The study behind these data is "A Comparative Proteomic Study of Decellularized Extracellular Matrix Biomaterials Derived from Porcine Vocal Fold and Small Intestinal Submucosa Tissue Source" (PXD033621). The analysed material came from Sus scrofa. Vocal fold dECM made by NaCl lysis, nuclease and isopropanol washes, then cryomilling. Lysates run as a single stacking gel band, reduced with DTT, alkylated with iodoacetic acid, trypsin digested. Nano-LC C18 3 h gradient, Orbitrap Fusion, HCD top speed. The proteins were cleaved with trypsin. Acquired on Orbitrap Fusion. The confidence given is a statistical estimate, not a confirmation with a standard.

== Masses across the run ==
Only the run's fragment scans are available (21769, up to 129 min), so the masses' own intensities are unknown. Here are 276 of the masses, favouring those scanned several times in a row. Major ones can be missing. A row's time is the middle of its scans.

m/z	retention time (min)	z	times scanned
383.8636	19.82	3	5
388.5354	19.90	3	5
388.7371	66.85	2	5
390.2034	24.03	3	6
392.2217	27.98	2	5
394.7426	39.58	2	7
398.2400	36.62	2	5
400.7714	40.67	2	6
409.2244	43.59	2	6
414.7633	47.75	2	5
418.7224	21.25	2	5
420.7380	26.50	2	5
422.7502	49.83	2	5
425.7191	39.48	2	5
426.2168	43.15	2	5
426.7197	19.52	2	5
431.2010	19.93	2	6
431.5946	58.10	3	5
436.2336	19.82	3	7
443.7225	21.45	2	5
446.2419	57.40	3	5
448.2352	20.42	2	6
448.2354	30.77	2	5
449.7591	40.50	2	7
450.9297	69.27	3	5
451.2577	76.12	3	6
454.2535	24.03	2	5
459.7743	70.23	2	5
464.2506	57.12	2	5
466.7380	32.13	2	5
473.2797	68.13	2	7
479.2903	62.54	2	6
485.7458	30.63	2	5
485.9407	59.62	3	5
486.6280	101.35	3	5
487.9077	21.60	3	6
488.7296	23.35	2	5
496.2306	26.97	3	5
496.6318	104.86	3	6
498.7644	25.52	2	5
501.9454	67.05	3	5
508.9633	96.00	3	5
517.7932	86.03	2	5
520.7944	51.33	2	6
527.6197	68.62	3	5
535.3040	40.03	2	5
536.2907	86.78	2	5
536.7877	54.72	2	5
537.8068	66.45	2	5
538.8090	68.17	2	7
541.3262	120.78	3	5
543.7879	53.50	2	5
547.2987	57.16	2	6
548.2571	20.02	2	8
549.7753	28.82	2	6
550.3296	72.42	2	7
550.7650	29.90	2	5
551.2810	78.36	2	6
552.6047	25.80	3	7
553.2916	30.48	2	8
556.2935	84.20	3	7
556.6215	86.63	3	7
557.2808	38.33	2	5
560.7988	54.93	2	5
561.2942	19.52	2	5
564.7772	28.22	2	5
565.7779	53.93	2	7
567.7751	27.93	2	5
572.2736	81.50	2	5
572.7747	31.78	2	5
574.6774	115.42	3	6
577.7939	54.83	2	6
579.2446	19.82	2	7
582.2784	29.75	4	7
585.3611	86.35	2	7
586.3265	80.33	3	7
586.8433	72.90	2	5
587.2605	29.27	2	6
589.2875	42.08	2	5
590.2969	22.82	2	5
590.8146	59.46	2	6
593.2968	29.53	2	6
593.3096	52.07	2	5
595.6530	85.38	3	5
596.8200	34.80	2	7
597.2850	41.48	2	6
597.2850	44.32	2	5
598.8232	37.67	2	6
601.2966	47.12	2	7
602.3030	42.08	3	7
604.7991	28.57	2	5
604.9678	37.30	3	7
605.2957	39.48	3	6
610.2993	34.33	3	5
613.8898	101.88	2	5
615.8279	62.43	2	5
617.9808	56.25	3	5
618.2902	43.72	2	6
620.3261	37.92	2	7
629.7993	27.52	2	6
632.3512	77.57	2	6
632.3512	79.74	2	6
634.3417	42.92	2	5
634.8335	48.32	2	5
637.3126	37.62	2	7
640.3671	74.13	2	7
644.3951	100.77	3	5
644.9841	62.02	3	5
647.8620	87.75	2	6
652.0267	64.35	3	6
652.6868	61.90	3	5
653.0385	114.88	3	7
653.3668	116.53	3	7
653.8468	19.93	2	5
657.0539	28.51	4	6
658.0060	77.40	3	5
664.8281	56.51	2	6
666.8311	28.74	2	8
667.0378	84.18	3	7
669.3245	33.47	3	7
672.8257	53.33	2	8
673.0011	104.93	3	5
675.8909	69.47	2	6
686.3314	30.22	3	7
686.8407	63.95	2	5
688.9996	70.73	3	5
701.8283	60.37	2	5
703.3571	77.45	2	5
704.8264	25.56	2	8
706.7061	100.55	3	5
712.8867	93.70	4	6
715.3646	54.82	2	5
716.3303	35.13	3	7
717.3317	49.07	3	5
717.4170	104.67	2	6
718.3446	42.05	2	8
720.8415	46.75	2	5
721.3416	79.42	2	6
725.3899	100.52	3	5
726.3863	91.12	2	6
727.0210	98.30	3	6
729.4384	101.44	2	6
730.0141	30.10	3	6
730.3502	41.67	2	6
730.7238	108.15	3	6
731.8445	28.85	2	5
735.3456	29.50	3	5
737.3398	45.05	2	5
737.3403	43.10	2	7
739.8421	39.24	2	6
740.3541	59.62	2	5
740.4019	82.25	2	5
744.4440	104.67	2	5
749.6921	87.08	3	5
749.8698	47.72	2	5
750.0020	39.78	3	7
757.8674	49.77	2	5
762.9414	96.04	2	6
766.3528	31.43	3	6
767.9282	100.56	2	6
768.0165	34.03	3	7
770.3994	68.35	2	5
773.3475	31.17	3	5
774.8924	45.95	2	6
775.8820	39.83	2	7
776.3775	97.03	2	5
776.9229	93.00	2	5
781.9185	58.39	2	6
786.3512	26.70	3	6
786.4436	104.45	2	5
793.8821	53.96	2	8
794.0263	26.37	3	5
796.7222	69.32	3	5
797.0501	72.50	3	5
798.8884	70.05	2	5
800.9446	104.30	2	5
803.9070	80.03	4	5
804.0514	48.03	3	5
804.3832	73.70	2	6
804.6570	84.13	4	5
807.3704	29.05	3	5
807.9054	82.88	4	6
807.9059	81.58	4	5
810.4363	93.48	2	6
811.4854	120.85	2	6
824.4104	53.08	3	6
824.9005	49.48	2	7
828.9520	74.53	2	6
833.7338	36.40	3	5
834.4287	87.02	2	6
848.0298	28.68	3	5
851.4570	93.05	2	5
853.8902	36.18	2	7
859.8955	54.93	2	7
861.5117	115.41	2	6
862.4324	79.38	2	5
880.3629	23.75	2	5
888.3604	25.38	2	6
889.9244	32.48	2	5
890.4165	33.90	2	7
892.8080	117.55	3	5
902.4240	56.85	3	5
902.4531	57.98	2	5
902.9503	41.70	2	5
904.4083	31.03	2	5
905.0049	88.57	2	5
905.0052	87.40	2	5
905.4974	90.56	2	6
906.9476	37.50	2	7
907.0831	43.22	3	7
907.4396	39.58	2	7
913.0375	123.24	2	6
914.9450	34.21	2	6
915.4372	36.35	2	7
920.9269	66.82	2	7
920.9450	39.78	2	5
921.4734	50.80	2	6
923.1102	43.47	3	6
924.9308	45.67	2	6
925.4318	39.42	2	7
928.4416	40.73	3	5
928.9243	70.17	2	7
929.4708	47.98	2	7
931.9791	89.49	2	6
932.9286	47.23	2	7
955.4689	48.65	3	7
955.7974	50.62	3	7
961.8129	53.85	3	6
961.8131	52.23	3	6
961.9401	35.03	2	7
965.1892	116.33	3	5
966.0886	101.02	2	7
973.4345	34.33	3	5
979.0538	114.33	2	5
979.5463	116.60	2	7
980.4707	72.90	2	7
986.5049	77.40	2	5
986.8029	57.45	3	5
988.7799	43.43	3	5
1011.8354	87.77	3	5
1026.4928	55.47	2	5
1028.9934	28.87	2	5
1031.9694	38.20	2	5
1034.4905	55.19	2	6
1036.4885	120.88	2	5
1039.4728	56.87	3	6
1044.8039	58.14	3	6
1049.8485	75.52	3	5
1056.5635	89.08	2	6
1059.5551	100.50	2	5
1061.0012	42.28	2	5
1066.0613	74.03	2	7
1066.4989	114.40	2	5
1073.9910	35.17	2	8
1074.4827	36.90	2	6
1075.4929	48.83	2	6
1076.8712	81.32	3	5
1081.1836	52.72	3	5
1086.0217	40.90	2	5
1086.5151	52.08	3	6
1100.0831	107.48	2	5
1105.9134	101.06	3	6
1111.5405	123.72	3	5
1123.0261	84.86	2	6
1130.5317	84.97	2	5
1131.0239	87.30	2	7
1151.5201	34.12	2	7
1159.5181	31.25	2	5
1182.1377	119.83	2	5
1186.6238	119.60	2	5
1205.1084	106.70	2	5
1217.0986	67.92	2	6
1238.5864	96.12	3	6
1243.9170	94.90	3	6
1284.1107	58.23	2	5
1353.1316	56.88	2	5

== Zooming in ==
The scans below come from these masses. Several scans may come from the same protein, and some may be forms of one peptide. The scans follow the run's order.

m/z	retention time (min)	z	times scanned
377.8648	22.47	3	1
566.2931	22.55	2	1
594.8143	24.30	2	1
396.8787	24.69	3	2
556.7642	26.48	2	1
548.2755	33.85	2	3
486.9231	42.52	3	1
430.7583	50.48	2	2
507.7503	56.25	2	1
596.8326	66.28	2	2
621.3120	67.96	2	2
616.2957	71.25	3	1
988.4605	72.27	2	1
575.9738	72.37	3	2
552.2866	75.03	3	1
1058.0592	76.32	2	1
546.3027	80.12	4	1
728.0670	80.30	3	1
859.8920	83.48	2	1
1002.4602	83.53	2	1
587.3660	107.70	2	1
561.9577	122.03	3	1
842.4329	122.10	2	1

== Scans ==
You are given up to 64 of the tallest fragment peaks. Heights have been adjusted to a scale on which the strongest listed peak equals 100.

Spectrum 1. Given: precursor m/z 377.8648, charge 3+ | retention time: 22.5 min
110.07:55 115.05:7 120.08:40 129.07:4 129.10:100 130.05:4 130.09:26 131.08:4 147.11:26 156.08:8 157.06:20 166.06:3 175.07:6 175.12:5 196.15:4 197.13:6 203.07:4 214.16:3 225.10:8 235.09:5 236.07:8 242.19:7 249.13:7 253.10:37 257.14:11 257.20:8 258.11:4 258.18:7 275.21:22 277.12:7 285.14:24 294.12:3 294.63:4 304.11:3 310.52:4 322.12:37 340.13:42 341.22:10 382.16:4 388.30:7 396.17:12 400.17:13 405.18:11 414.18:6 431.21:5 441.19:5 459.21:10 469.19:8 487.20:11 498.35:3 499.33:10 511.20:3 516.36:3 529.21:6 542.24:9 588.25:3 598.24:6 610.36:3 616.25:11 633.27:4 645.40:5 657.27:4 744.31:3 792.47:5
Ranked matches:
  SDHFEQIKK | 99%
Labelled peaks:
110.07,imm. H
120.08,imm. F
129.10,y1-H2O
130.09,y1-NH3
147.11,y1
175.07,a2
203.07,b2
225.10,internal-DH-CO
242.19,internal-IK
249.13,internal-FE-CO
253.10,internal-DH
257.14,internal-HF-CO
257.20,y2-H2O
258.11,internal-EQ
258.18,y2-NH3
275.21,y2
277.12,internal-FE
285.14,internal-HF
310.52,y7^3+
322.12,b3-H2O
340.13,b3
388.30,y3
396.17,internal-HFE-H2O
400.17,internal-DHF
405.18,internal-FEQ
414.18,internal-HFE
459.21,a4
469.19,b4-H2O
487.20,b4
498.35,y4-H2O
499.33,y4-NH3
516.36,y4
529.21,internal-DHFE
542.24,internal-HFEQ
588.25,a5
598.24,b5-H2O
616.25,b5
645.40,y5
744.31,b6
792.47,y6

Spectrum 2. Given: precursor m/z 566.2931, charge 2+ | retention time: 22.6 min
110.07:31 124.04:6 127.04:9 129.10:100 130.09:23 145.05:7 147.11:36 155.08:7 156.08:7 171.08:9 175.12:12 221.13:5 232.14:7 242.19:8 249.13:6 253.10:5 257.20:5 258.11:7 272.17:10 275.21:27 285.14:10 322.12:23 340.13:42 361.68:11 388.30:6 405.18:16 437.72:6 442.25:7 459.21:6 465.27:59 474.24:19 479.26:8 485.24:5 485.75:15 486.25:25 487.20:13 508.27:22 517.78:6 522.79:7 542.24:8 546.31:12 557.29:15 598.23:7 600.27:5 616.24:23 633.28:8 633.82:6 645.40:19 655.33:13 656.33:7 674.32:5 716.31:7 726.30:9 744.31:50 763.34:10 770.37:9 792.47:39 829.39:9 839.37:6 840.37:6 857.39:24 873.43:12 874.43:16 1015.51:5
The same neutral mass as scan 1, at another charge and at about the same time. Shared peaks include that scan's b4, b5, b6, y1, y2, y3, y5 and y6.
Ranked matches:
  SDHFEQIKK | 99%
Labelled peaks:
110.07,imm. H
129.10,y1-H2O
130.09,y1-NH3
147.11,y1
242.19,internal-IK
253.10,internal-DH
257.20,y2-H2O
258.11,internal-EQ
275.21,y2
285.14,internal-HF
322.12,b3-H2O
340.13,b3
388.30,y3
405.18,internal-FEQ
459.21,a4
465.27,y7^2+
487.20,b4
522.79,y8^2+
542.24,internal-HFEQ
557.29,precursor-H2O^2+
598.23,b5-H2O
616.24,b5
645.40,y5
716.31,a6
726.30,b6-H2O
744.31,b6
792.47,y6
829.39,a7
839.37,b7-H2O
840.37,b7-NH3
857.39,b7

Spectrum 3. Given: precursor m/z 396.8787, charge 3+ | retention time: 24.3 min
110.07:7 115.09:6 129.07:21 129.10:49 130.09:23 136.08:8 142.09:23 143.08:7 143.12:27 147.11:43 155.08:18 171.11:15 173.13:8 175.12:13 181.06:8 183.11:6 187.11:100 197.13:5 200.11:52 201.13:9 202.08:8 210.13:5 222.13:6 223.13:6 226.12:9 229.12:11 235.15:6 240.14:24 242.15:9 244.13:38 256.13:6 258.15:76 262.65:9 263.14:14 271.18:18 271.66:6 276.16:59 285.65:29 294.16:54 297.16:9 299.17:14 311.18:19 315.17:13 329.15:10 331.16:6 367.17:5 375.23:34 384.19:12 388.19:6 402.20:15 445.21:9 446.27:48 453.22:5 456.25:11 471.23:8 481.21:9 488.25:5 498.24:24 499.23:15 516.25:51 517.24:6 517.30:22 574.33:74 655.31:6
Ranked matches:
  AGK(+58.01)SNVGAAVEK | 75%
  another sequence or form | 25%
Labelled peaks:
115.09,internal-AA-CO
129.07,b2
129.10,y1-H2O
130.09,y1-NH3
143.08,internal-AA
143.12,internal-AV-CO
147.11,y1
171.11,internal-AV
200.11,internal-GAA
201.13,internal-VE-CO
202.08,internal-SN
229.12,internal-VE
242.15,internal-AAV
244.13,internal-GK(+58.01)
258.15,y2-H2O
276.16,y2
297.16,b3-H2O
299.17,internal-VGAA
315.17,b3
331.16,internal-GK(+58.01)S
375.23,y3
384.19,b4-H2O
388.19,internal-K(+58.01)SN
402.20,b4
445.21,internal-GK(+58.01)SN
446.27,y4
488.25,a5
498.24,b5-H2O
516.25,b5
517.30,y5
574.33,y6
655.31,b7-NH3

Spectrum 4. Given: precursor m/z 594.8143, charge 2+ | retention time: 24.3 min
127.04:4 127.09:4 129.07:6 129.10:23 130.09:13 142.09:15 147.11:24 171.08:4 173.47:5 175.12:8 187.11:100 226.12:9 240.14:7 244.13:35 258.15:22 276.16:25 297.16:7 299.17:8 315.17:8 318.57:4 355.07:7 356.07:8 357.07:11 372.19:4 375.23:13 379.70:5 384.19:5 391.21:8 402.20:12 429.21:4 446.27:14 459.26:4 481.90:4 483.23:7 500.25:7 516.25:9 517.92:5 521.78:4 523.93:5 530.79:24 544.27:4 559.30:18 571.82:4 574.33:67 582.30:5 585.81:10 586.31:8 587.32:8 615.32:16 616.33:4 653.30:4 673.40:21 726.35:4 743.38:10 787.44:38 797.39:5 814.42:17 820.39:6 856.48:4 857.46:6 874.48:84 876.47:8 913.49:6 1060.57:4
Ranked matches:
  AGK(+58.01)SNVGAAVEK | 75%
  another sequence or form | 25%
Labelled peaks:
129.07,b2
129.10,y1-H2O
130.09,y1-NH3
147.11,y1
244.13,internal-GK(+58.01)
258.15,y2-H2O
276.16,y2
297.16,b3-H2O
299.17,internal-VGAA
315.17,b3
372.19,b8^2+
375.23,y3
384.19,b4-H2O
402.20,b4
446.27,y4
516.25,b5
521.78,y10-H2O^2+
530.79,y10^2+
559.30,y11^2+
574.33,y6
585.81,precursor-H2O^2+
586.31,precursor-NH3^2+
587.32,a6
615.32,b6
673.40,y7
726.35,b8-NH3
743.38,b8
787.44,y8
797.39,b9-NH3
814.42,b9
874.48,y9
913.49,b10

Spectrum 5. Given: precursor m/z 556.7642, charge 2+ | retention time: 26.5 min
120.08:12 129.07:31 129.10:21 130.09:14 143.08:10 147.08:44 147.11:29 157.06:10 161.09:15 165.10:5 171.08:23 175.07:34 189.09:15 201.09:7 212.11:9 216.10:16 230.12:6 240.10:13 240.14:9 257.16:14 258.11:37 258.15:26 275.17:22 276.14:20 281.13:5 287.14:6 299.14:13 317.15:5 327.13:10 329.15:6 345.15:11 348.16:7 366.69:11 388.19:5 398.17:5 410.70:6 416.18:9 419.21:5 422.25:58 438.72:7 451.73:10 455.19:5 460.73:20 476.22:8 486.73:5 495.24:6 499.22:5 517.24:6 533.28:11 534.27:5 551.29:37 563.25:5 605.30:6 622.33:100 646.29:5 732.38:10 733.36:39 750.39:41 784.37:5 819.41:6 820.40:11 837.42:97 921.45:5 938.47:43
Ranked matches:
  SSTSQAEFQK | 99%
Labelled peaks:
120.08,imm. F
129.10,y1-H2O
130.09,y1-NH3
147.08,a2
147.11,y1
157.06,b2-H2O
161.09,internal-ST-CO
171.08,internal-ST-H2O
175.07,b2
189.09,internal-ST
201.09,internal-AE
216.10,internal-SQ
257.16,y2-H2O
258.11,b3-H2O
258.15,y2-NH3
275.17,y2
276.14,internal-FQ
287.14,internal-SQA
299.14,internal-TSQ-H2O
317.15,internal-TSQ
329.15,internal-QAE
345.15,b4-H2O
348.16,internal-AEF
366.69,y6-H2O^2+
410.70,y7-NH3^2+
416.18,internal-SQAE
419.21,y7^2+
422.25,y3
460.73,y8-H2O^2+
476.22,internal-QAEF
533.28,y4-H2O
551.29,y4
605.30,y5-NH3
622.33,y5
732.38,y6-H2O
733.36,y6-NH3
750.39,y6
819.41,y7-H2O
820.40,y7-NH3
837.42,y7
921.45,y8-NH3
938.47,y8

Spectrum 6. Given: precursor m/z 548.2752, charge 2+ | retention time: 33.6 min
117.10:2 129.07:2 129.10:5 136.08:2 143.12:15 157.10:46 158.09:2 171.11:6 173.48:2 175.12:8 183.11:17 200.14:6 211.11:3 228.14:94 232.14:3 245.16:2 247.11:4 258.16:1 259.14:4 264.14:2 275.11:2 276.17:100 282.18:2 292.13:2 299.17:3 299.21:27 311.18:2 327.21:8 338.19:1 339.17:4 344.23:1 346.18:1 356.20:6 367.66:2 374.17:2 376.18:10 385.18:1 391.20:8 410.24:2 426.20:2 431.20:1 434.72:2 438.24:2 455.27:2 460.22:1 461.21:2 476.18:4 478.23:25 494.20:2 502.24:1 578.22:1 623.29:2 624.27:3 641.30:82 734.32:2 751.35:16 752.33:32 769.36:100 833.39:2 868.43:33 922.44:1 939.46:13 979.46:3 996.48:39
Ranked matches:
  VGAVQYSDTR | 99%
Labelled peaks:
129.07,internal-GA
129.10,a2
136.08,imm. Y
143.12,internal-AV-CO
157.10,b2
158.09,y1-NH3
171.11,internal-AV
175.12,y1
200.14,a3
228.14,b3
258.16,y2-H2O
259.14,y2-NH3
264.14,internal-QY-CO
276.17,y2
292.13,internal-QY
299.17,internal-AVQ
299.21,a4
327.21,b4
356.20,internal-GAVQ
374.17,y3-NH3
376.18,y6-H2O^2+
385.18,y6^2+
391.20,y3
426.20,y7-NH3^2+
434.72,y7^2+
438.24,b5-NH3
455.27,b5
460.22,y4-H2O
461.21,y4-NH3
478.23,y4
494.20,internal-QYSD
623.29,y5-H2O
624.27,y5-NH3
641.30,y5
751.35,y6-H2O
752.33,y6-NH3
769.36,y6
868.43,y7
922.44,y8-NH3
939.46,y8
979.46,y9-NH3
996.48,y9

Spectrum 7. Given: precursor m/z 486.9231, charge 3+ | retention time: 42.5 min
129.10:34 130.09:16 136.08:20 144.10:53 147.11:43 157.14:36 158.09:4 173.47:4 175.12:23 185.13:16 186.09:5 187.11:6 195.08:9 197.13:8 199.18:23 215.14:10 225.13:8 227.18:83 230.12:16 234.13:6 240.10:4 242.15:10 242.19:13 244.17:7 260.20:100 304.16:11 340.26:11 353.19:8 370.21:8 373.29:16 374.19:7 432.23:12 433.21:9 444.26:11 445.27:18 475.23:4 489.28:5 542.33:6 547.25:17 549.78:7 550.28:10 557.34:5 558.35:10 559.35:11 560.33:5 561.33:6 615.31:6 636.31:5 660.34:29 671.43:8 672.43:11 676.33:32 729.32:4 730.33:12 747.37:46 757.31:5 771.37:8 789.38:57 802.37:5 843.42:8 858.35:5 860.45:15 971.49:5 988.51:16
Ranked matches:
  TQLQQIAGK(+58.01)EER | 75%
  another sequence or form | 25%
Labelled peaks:
158.09,y1-NH3
175.12,y1
230.12,b2
242.15,internal-IAG
304.16,y2
370.21,internal-QLQ
374.19,y6^2+
433.21,y3
549.78,y9-H2O^2+
550.28,y9-NH3^2+
676.33,y5
747.37,y6
843.42,y7-NH3
860.45,y7
971.49,y8-NH3
988.51,y8

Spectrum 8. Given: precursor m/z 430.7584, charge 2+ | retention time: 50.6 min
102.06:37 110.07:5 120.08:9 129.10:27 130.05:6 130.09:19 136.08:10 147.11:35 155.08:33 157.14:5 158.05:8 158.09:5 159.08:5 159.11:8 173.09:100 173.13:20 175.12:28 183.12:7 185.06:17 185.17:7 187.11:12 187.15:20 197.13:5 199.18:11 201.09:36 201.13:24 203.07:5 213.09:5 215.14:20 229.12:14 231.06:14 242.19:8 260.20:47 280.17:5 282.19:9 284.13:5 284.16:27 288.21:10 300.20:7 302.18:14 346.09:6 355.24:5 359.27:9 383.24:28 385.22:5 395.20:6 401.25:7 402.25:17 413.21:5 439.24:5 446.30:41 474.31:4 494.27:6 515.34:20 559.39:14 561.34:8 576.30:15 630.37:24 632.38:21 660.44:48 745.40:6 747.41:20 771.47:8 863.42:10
Ranked matches:
  AETLSVLK | 99%
Labelled peaks:
102.06,imm. E
129.10,y1-H2O
130.09,y1-NH3
147.11,y1
173.09,a2
201.09,b2
215.14,y4-NH3^2+
242.19,y2-H2O
260.20,y2
282.19,internal-LSV-H2O
284.13,b3-H2O
284.16,internal-TLS-H2O
300.20,internal-LSV
302.18,internal-TLS
359.27,y3
401.25,internal-TLSV
446.30,y4
559.39,y5
660.44,y6
771.47,y7-H2O

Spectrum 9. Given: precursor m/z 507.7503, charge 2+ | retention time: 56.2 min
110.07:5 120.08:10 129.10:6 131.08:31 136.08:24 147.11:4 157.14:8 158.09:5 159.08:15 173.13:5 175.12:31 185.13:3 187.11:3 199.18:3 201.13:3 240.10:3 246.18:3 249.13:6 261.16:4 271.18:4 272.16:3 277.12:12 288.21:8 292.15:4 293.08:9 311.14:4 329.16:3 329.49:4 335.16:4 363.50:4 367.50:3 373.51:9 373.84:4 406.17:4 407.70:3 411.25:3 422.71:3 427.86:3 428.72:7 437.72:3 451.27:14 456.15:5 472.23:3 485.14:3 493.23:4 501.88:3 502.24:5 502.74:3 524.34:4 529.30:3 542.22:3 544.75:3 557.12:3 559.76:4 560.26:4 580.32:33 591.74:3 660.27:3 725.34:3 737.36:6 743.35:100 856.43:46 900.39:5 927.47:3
Ranked matches:
  SAIM(+31.99)EYLR | 90%
Labelled peaks:
131.08,a2
136.08,imm. Y
157.14,internal-AI-CO
158.09,y1-NH3
159.08,b2
175.12,y1
185.13,internal-AI
249.13,internal-IM(+31.99)-CO
271.18,y2-NH3
272.16,b3
277.12,internal-IM(+31.99)
288.21,y2
293.08,internal-M(+31.99)E
406.17,internal-IM(+31.99)E
428.72,y6^2+
451.27,y3
456.15,internal-M(+31.99)EY
580.32,y4
725.34,y5-H2O
743.35,y5
856.43,y6
927.47,y7

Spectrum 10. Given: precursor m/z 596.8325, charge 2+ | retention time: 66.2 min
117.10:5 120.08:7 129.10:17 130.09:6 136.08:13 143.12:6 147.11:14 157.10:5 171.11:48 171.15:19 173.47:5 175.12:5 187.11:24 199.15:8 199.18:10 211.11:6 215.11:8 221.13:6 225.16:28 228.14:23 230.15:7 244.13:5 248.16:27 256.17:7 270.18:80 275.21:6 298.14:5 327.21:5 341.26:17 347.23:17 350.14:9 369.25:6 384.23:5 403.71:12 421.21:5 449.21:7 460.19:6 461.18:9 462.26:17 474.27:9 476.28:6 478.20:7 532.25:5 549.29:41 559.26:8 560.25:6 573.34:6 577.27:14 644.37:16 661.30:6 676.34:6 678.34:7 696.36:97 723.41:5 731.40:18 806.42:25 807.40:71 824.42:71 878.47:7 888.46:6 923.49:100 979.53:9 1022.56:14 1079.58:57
Ranked matches:
  IGVVQFSDVTK | 99%
Labelled peaks:
120.08,imm. F
129.10,y1-H2O
130.09,y1-NH3
143.12,a2
147.11,y1
157.10,internal-GV
171.11,b2
171.15,internal-VV-CO
187.11,internal-DV-CO
199.15,internal-VV
215.11,internal-DV
228.14,internal-VQ
230.15,y2-H2O
248.16,y2
256.17,internal-GVV
270.18,b3
327.21,internal-VVQ
341.26,a4
347.23,y3
350.14,internal-FSD
369.25,b4
384.23,internal-GVVQ
403.71,y7-H2O^2+
449.21,internal-FSDV
462.26,y4
474.27,internal-VVQF
478.20,internal-QFSD
549.29,y5
696.36,y6
806.42,y7-H2O
807.40,y7-NH3
824.42,y7
923.49,y8
1022.56,y9
1079.58,y10

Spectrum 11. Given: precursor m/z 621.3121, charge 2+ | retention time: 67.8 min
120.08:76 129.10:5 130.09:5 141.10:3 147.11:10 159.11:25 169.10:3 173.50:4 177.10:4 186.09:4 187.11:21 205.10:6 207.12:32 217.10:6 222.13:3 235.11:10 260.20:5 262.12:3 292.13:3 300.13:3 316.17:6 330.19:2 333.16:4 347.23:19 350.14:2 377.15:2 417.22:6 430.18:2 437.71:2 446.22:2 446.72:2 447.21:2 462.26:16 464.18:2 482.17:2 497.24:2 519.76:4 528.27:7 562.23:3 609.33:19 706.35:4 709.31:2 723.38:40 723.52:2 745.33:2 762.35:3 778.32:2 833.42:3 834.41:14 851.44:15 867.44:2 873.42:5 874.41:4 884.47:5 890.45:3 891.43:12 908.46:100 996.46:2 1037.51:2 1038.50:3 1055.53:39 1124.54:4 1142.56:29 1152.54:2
Ranked matches:
  VSFGQNFDSLK | 99%
Labelled peaks:
120.08,imm. F
129.10,y1-H2O
130.09,y1-NH3
147.11,y1
159.11,a2
169.10,b2-H2O
177.10,internal-FG-CO
186.09,internal-GQ
187.11,b2
205.10,internal-FG
207.12,internal-SF-CO
217.10,internal-SF-H2O
235.11,internal-SF
260.20,y2
262.12,internal-NF
292.13,internal-SFG
300.13,internal-GQN
316.17,b3-H2O
333.16,internal-FGQ
347.23,y3
350.14,internal-FDS
377.15,internal-NFD
417.22,y7-H2O^2+
447.21,internal-FGQN
462.26,y4
464.18,internal-NFDS
519.76,y9-NH3^2+
528.27,y9^2+
609.33,y5
706.35,y6-NH3
723.38,y6
833.42,y7-H2O
834.41,y7-NH3
851.44,y7
890.45,y8-H2O
891.43,y8-NH3
908.46,y8
1037.51,y9-H2O
1038.50,y9-NH3
1055.53,y9
1124.54,y10-H2O
1142.56,y10

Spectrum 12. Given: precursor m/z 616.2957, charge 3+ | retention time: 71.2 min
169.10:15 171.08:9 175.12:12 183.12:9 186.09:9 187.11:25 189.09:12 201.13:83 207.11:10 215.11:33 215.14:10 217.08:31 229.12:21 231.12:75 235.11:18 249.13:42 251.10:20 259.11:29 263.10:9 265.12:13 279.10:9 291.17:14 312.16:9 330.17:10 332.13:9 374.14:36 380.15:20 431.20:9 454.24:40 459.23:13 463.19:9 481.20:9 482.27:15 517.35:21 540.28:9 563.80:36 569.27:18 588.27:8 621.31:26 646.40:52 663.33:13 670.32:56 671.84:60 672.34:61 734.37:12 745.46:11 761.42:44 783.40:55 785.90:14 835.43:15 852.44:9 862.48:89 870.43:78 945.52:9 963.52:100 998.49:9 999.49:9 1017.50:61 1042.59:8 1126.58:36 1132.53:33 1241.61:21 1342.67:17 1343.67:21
Ranked matches:
  EFDITDYTTDETLRK | 99%
Labelled peaks:
249.13,a2
259.11,b2-H2O
312.16,internal-DIT-H2O
330.17,internal-DIT
374.14,b3-H2O
380.15,internal-TDY
481.20,internal-TDYT
482.27,y8^2+
517.35,y4
563.80,y9^2+
588.27,b5-H2O
621.31,y10^2+
646.40,y5
671.84,y11^2+
672.34,y11^2+ M+1
761.42,y6
785.90,y13^2+
862.48,y7
945.52,y8-H2O
963.52,y8
1126.58,y9
1241.61,y10
1342.67,y11
1343.67,y11 M+1

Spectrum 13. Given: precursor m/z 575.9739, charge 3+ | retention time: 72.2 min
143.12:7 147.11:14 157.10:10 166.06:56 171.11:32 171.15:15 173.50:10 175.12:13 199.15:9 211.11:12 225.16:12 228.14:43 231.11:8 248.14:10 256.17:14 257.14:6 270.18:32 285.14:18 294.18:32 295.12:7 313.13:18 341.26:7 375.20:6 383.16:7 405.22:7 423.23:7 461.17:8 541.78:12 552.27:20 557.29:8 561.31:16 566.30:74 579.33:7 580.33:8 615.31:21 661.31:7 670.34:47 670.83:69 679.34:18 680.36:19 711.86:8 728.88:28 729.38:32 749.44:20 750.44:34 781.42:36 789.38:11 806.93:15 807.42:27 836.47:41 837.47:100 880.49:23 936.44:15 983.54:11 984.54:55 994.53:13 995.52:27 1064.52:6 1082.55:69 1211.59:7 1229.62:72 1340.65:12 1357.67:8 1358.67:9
Compared with scan 10, the neutral mass is about 533.25 Da heavier. The peaks in common include scan 10's b2, b3 and y1. Moved by the same mass: that scan's y2 to 781.42 (y6 here), y3 to 880.49 (y7 here), y4 to 995.52 (y8 here), y5 to 1082.55 (y9 here), y6 to 1229.62 (y10 here).
Ranked matches:
  IGVVQFSDVTKEEFK | 99%
Labelled peaks:
143.12,a2
147.11,y1
157.10,internal-GV
171.11,b2
171.15,internal-VV-CO
199.15,internal-VV
228.14,internal-VQ
256.17,internal-GVV
270.18,b3
294.18,y2
375.20,internal-VQF
405.22,y3-H2O
423.23,y3
541.78,y9^2+
552.27,y4
615.31,y10^2+
670.34,y11-H2O^2+
670.83,y11-NH3^2+
679.34,y11^2+
680.36,y5
728.88,y12^2+
729.38,y12^2+ M+1
781.42,y6
806.93,y14^2+
880.49,y7
995.52,y8
1082.55,y9
1229.62,y10
1340.65,y11-NH3
1357.67,y11
1358.67,y11 M+1

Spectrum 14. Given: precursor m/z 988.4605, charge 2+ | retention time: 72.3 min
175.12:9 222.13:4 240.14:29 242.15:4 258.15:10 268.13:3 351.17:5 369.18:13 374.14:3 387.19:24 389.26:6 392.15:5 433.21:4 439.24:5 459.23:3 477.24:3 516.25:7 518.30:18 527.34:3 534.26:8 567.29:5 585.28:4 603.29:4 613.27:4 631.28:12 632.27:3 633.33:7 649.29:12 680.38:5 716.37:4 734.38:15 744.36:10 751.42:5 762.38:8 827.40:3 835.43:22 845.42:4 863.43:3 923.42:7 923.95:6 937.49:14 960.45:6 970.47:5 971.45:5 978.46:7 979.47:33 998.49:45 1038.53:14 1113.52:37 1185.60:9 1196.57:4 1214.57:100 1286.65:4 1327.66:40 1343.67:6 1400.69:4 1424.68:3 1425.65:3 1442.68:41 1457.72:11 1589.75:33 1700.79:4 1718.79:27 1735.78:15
Ranked matches:
  EKEFDITDYTTDETLR | 99%
Labelled peaks:
175.12,y1
240.14,b2-H2O
258.15,b2
369.18,b3-H2O
374.14,internal-EFD-H2O
387.19,b3
389.26,y3
392.15,internal-EFD
477.24,internal-FDIT
516.25,b4-H2O
518.30,y4
534.26,b4
613.27,b10-NH3^2+
631.28,b5-H2O
633.33,y5
649.29,b5
716.37,y6-H2O
734.38,y6
744.36,b6-H2O
762.38,b6
835.43,y7
845.42,b7-H2O
863.43,b7
923.95,y15^2+
960.45,b8-H2O
978.46,b8
979.47,precursor-H2O^2+
998.49,y8
1113.52,y9
1196.57,y10-H2O
1214.57,y10
1327.66,y11
1424.68,y12-H2O
1425.65,y12-NH3
1442.68,y12
1589.75,y13
1700.79,y14-H2O
1718.79,y14

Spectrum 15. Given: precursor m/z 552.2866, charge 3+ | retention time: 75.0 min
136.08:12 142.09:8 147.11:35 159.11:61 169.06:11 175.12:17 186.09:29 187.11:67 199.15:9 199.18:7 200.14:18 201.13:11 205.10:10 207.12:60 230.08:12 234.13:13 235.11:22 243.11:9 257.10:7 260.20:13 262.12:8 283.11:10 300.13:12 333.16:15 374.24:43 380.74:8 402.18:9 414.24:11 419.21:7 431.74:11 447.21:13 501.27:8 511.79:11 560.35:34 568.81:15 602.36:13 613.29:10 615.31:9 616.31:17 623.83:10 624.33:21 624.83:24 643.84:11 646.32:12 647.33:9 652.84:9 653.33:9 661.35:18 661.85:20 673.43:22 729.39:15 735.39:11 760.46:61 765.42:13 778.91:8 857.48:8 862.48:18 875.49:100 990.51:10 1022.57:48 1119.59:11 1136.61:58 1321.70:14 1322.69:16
Relative to scan 11, this peptide measures about 413.23 Da heavier. Shared peaks include that scan's b2, y1 and y2. Moved by the same mass: that scan's y3 to 760.46 (y6 here), y4 to 875.49 (y7 here), y5 to 1022.57 (y8 here), y6 to 1136.61 (y9 here), y8 to 1321.70 (y11 here).
Ranked matches:
  VSFGQNFDSLK(+58.01)NIK | 75%
  another sequence or form | 25%
Labelled peaks:
147.11,y1
159.11,a2
186.09,internal-GQ
187.11,b2
201.13,internal-SL
205.10,internal-FG
207.12,internal-SF-CO
234.13,internal-NF-CO
235.11,internal-SF
243.11,internal-QN
260.20,y2
262.12,internal-NF
300.13,internal-GQN
333.16,internal-FGQ
374.24,y3
380.74,y6^2+
414.24,internal-LK(+58.01)N
447.21,internal-FGQN
501.27,internal-SLK(+58.01)N
511.79,y8^2+
560.35,y4
568.81,y9^2+
623.83,y10-H2O^2+
624.33,y10-NH3^2+
624.83,y10-NH3^2+ M+1
652.84,y11-NH3^2+
661.35,y11^2+
661.85,y11^2+ M+1
673.43,y5
760.46,y6
857.48,y7-H2O
875.49,y7
1022.57,y8
1119.59,y9-NH3
1136.61,y9
1321.70,y11
1322.69,y11 M+1

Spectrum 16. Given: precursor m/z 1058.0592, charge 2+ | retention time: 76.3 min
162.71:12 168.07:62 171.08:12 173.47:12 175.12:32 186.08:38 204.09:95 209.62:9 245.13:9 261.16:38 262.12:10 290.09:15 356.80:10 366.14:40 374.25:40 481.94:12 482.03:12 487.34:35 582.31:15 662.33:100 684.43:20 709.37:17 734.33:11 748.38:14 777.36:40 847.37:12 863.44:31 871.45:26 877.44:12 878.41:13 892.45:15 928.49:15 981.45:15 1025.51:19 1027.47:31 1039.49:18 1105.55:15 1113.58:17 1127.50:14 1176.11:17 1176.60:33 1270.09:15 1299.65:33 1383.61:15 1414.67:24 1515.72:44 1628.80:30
Ranked matches:
  FLILITDGEAQDDVRNPAK | 90%
Labelled peaks:
261.16,b2
374.25,b3
487.34,b4
684.43,y6
871.45,y16^2+
892.45,b16-NH3^2+
1025.51,y9-NH3
1113.58,y10
1299.65,y12
1414.67,y13
1515.72,y14
1628.80,y15

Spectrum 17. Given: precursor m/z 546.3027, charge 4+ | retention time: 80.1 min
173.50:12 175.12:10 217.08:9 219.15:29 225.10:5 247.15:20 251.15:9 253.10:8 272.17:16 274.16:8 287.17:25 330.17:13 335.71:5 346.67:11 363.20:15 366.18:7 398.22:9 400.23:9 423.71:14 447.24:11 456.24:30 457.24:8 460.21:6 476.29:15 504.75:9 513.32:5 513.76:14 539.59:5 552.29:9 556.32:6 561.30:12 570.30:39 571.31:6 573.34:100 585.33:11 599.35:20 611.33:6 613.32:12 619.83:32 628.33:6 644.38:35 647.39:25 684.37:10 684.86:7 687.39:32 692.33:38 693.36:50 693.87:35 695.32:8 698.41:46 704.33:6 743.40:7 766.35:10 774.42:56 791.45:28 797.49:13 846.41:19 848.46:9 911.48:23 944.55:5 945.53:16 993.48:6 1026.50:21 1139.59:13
Ranked matches:
  IKELDVVFVLDHSSSIQPR | 99%
Labelled peaks:
175.12,y1
219.15,internal-VF-CO
225.10,internal-HS
247.15,internal-VF
253.10,internal-DH
272.17,y2
366.18,internal-LDH
400.23,y3
447.24,y8-H2O^2+
456.24,y8^2+
504.75,y9-H2O^2+
513.32,y4
513.76,y9^2+
561.30,y10-H2O^2+
570.30,y10^2+
599.35,b5
619.83,y11^2+
687.39,y6
693.36,y12^2+
698.41,b6
774.42,y7
797.49,b7
911.48,y8
944.55,b8
1026.50,y9
1139.59,y10

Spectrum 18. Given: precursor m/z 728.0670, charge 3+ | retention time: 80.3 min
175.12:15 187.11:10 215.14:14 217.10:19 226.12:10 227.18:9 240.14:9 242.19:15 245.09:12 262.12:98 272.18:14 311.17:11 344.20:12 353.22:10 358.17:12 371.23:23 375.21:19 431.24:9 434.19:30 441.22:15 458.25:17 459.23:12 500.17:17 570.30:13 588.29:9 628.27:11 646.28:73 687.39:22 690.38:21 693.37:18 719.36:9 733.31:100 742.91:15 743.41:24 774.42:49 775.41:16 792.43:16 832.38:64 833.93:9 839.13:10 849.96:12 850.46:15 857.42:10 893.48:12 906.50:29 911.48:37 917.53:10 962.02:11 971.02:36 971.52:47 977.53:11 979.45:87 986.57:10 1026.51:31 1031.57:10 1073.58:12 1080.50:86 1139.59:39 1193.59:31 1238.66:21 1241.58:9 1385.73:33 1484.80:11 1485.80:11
Same neutral mass as scan 17, in a different charge state and at about the same time. Recurring here: that scan's y2, y6, y7, y8, y9, y10, y10^2+ and y12^2+.
Ranked matches:
  IKELDVVFVLDHSSSIQPR | 99%
Labelled peaks:
175.12,y1
242.19,b2
272.18,y2
344.20,y6^2+
353.22,b3-H2O
371.23,b3
570.30,y10^2+
687.39,y6
690.38,y18^3+
693.37,y12^2+
742.91,y13^2+
743.41,y13^2+ M+1
774.42,y7
792.43,y14^2+
849.96,y15^2+
850.46,y15^2+ M+1
906.50,y16^2+
911.48,y8
962.02,y17-H2O^2+
971.02,y17^2+
971.52,y17^2+ M+1
1026.51,y9
1139.59,y10
1238.66,y11
1385.73,y12
1484.80,y13
1485.80,y13 M+1

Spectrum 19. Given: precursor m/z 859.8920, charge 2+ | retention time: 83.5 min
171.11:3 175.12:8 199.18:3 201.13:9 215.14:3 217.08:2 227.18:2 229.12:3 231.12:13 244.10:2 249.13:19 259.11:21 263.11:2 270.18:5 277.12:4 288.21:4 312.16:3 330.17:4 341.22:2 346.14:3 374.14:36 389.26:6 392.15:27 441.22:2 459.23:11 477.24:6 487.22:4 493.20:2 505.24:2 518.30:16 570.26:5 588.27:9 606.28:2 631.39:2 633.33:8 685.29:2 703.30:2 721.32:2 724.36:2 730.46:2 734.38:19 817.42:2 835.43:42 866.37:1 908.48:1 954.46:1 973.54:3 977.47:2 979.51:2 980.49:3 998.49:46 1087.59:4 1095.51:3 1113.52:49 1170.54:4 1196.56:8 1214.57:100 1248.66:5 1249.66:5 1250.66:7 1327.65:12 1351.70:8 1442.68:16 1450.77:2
Relative to scan 12, this peptide measures about 128.10 Da lighter. Moved by the same mass: that scan's y4 to 389.26 (y3 here), y5 to 518.30 (y4 here), y6 to 633.33 (y5 here), y7 to 734.38 (y6 here), y8 to 835.43 (y7 here).
Ranked matches:
  EFDITDYTTDETLR | 99%
Labelled peaks:
175.12,y1
201.13,internal-DI-CO
215.14,internal-IT
217.08,internal-TD
229.12,internal-DI
249.13,a2
259.11,b2-H2O
263.11,internal-FD
277.12,b2
288.21,y2
312.16,internal-DIT-H2O
330.17,internal-DIT
374.14,b3-H2O
389.26,y3
392.15,b3
477.24,a4
487.22,b4-H2O
505.24,b4
518.30,y4
588.27,b5-H2O
606.28,b5
633.33,y5
703.30,b6-H2O
721.32,b6
734.38,y6
817.42,y7-H2O
835.43,y7
866.37,b7-H2O
980.49,y8-H2O
998.49,y8
1095.51,y9-H2O
1113.52,y9
1196.56,y10-H2O
1214.57,y10
1327.65,y11
1442.68,y12

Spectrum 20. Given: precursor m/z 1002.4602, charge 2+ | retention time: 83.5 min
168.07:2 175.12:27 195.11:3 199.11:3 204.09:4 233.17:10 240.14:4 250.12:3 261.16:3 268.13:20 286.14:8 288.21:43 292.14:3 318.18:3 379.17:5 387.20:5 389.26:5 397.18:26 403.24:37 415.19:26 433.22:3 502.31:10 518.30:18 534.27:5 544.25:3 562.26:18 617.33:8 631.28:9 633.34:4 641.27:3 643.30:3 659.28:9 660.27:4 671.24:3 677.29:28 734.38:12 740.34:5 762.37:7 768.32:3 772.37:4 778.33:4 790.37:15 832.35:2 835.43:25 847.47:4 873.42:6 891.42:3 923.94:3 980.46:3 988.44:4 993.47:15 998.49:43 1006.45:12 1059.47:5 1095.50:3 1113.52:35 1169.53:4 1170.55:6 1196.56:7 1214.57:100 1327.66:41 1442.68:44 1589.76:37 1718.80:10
Compared with scan 14, this peptide measures about 28.00 Da heavier. Shared peaks include that scan's y7, y8, y9, y10, y11, y12, y13 and y14. Shifted by that mass: that scan's b2 to 286.14, b3 to 415.19, b4 to 562.26, b5 to 677.29, b6 to 790.37.
Ranked matches:
  (+27.99)-EKEFDITDYTTDETLR | 85%
  another sequence or form | 15%
Labelled peaks:
175.12,y1
268.13,b2-H2O
286.14,b2
288.21,y2
387.20,a3
389.26,y3
397.18,b3-H2O
415.19,b3
518.30,y4
534.27,a4
544.25,b4-H2O
562.26,b4
659.28,b5-H2O
660.27,b5-NH3
677.29,b5
734.38,y6
762.37,a6
772.37,b6-H2O
790.37,b6
835.43,y7
891.42,b7
988.44,b8-H2O
993.47,precursor-H2O^2+
998.49,y8
1006.45,b8
1095.50,y9-H2O
1113.52,y9
1196.56,y10-H2O
1214.57,y10
1327.66,y11
1442.68,y12
1589.76,y13
1718.80,y14

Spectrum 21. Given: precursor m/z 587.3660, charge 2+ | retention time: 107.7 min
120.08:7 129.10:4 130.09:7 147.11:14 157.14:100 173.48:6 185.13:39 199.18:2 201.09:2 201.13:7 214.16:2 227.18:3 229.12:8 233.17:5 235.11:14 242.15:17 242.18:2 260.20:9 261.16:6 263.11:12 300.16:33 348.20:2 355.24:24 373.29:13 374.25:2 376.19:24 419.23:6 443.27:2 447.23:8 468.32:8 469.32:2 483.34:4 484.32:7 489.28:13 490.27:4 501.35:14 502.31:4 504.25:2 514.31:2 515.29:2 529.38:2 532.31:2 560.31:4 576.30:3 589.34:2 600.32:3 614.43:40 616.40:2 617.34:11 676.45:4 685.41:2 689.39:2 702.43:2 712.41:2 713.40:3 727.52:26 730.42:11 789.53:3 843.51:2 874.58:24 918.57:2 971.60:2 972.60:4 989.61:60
Ranked matches:
  ALDFILQIIK | 99%
Labelled peaks:
120.08,imm. F
129.10,y1-H2O
130.09,y1-NH3
147.11,y1
157.14,a2
185.13,b2
199.18,internal-IL-CO
201.13,internal-LD-CO
214.16,internal-LQ-CO
227.18,internal-IL
229.12,internal-LD
233.17,internal-FI-CO
235.11,internal-DF-CO
242.15,internal-LQ
260.20,y2
261.16,internal-FI
263.11,internal-DF
300.16,b3
355.24,internal-ILQ
373.29,y3
374.25,internal-FIL
376.19,internal-LDF
419.23,a4
447.23,b4
468.32,internal-ILQI
483.34,y4-H2O
484.32,y4-NH3
489.28,internal-LDFI
501.35,y4
502.31,internal-FILQ
560.31,b5
614.43,y5
727.52,y6
874.58,y7
971.60,y8-H2O
989.61,y8

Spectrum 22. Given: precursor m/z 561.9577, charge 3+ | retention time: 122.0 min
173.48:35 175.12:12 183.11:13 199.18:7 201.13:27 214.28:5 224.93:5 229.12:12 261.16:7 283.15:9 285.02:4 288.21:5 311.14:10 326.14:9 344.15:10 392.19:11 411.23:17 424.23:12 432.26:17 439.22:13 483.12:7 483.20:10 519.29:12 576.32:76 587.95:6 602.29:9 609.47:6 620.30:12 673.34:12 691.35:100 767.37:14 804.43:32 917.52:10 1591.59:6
Ranked matches:
  EVDIYFLIDGSGSIR | 99%
Labelled peaks:
175.12,y1
201.13,a2
229.12,b2
261.16,internal-FL
283.15,internal-YF-CO
288.21,y2
311.14,internal-YF
326.14,b3-H2O
344.15,b3
424.23,internal-IYF
432.26,y4
439.22,b4-H2O
519.29,y5
576.32,y6
602.29,b5-H2O
620.30,b5
673.34,y7-H2O
691.35,y7
767.37,b6
804.43,y8
917.52,y9

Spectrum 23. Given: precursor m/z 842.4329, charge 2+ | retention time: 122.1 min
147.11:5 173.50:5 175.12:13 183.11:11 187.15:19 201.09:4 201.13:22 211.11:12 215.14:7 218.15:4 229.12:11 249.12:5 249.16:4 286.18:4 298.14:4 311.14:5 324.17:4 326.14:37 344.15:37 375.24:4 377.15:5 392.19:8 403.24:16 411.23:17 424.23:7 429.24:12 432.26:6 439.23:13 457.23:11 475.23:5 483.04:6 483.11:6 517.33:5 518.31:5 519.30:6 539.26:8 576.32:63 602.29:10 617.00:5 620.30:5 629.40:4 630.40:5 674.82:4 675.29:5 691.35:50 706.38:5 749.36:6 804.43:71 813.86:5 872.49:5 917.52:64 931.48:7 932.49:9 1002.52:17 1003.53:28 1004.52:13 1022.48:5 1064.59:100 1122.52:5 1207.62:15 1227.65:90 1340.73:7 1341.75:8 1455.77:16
The same neutral mass as scan 22, at another charge and at about the same time. The peaks in common include that scan's b3, b5, y1, y4, y6, y7, y8 and y9.
Ranked matches:
  EVDIYFLIDGSGSIR | 99%
Labelled peaks:
175.12,y1
201.13,a2
211.11,b2-H2O
229.12,b2
326.14,b3-H2O
344.15,b3
375.24,y3
392.19,internal-DIY
424.23,internal-IYF
429.24,a4
432.26,y4
439.23,b4-H2O
457.23,b4
539.26,internal-DIYF
576.32,y6
602.29,b5-H2O
620.30,b5
691.35,y7
749.36,b6-H2O
804.43,y8
917.52,y9
1064.59,y10
1227.65,y11
1340.73,y12
1455.77,y13

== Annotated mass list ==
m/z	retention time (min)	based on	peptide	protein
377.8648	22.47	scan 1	SDHFEQIKK	COL6A5
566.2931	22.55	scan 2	SDHFEQIKK	COL6A5
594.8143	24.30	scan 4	AGK(+58.01)SNVGAAVEK (uncertain)	COL6A5, if the peptide is right
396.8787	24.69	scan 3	AGK(+58.01)SNVGAAVEK (uncertain)	COL6A5, if the peptide is right
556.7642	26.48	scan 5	SSTSQAEFQK	COL6A5
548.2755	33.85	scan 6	VGAVQYSDTR	COL6A5
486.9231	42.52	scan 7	TQLQQIAGK(+58.01)EER (uncertain)	COL6A5, if the peptide is right
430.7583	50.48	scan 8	AETLSVLK	COL6A5
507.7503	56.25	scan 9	SAIM(+31.99)EYLR	COL6A5
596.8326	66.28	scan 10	IGVVQFSDVTK	COL6A5
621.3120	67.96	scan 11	VSFGQNFDSLK	COL6A5
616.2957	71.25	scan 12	EFDITDYTTDETLRK	COL6A5
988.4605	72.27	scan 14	EKEFDITDYTTDETLR	COL6A5
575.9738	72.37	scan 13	IGVVQFSDVTKEEFK	COL6A5
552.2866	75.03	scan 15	VSFGQNFDSLK(+58.01)NIK (uncertain)	COL6A5, if the peptide is right
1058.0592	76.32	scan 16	FLILITDGEAQDDVRNPAK	COL6A5
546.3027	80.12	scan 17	IKELDVVFVLDHSSSIQPR	COL6A5
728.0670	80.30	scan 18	IKELDVVFVLDHSSSIQPR	COL6A5
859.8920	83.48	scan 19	EFDITDYTTDETLR	COL6A5
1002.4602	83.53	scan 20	(+27.99)-EKEFDITDYTTDETLR	COL6A5
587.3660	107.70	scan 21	ALDFILQIIK	COL6A5
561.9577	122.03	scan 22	EVDIYFLIDGSGSIR	COL6A5
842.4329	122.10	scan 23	EVDIYFLIDGSGSIR	COL6A5

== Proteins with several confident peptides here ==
- Scans 1, 2, 5, 6, 8, 9, 10, 11, 12, 13, 14, 16, 17, 18, 19, 20, 21, 22 and 23: 15 peptides of Collagen alpha-5(VI) chain (COL6A5, A0A8D1H7U8). These scans cover residues 278-295, 435-458, 476-502, 519-528, 591-601, 662-676, 726-744, 805-823 and 868-875 of its 2593 residues. Scans 3, 4, 7 and 15 may belong here too.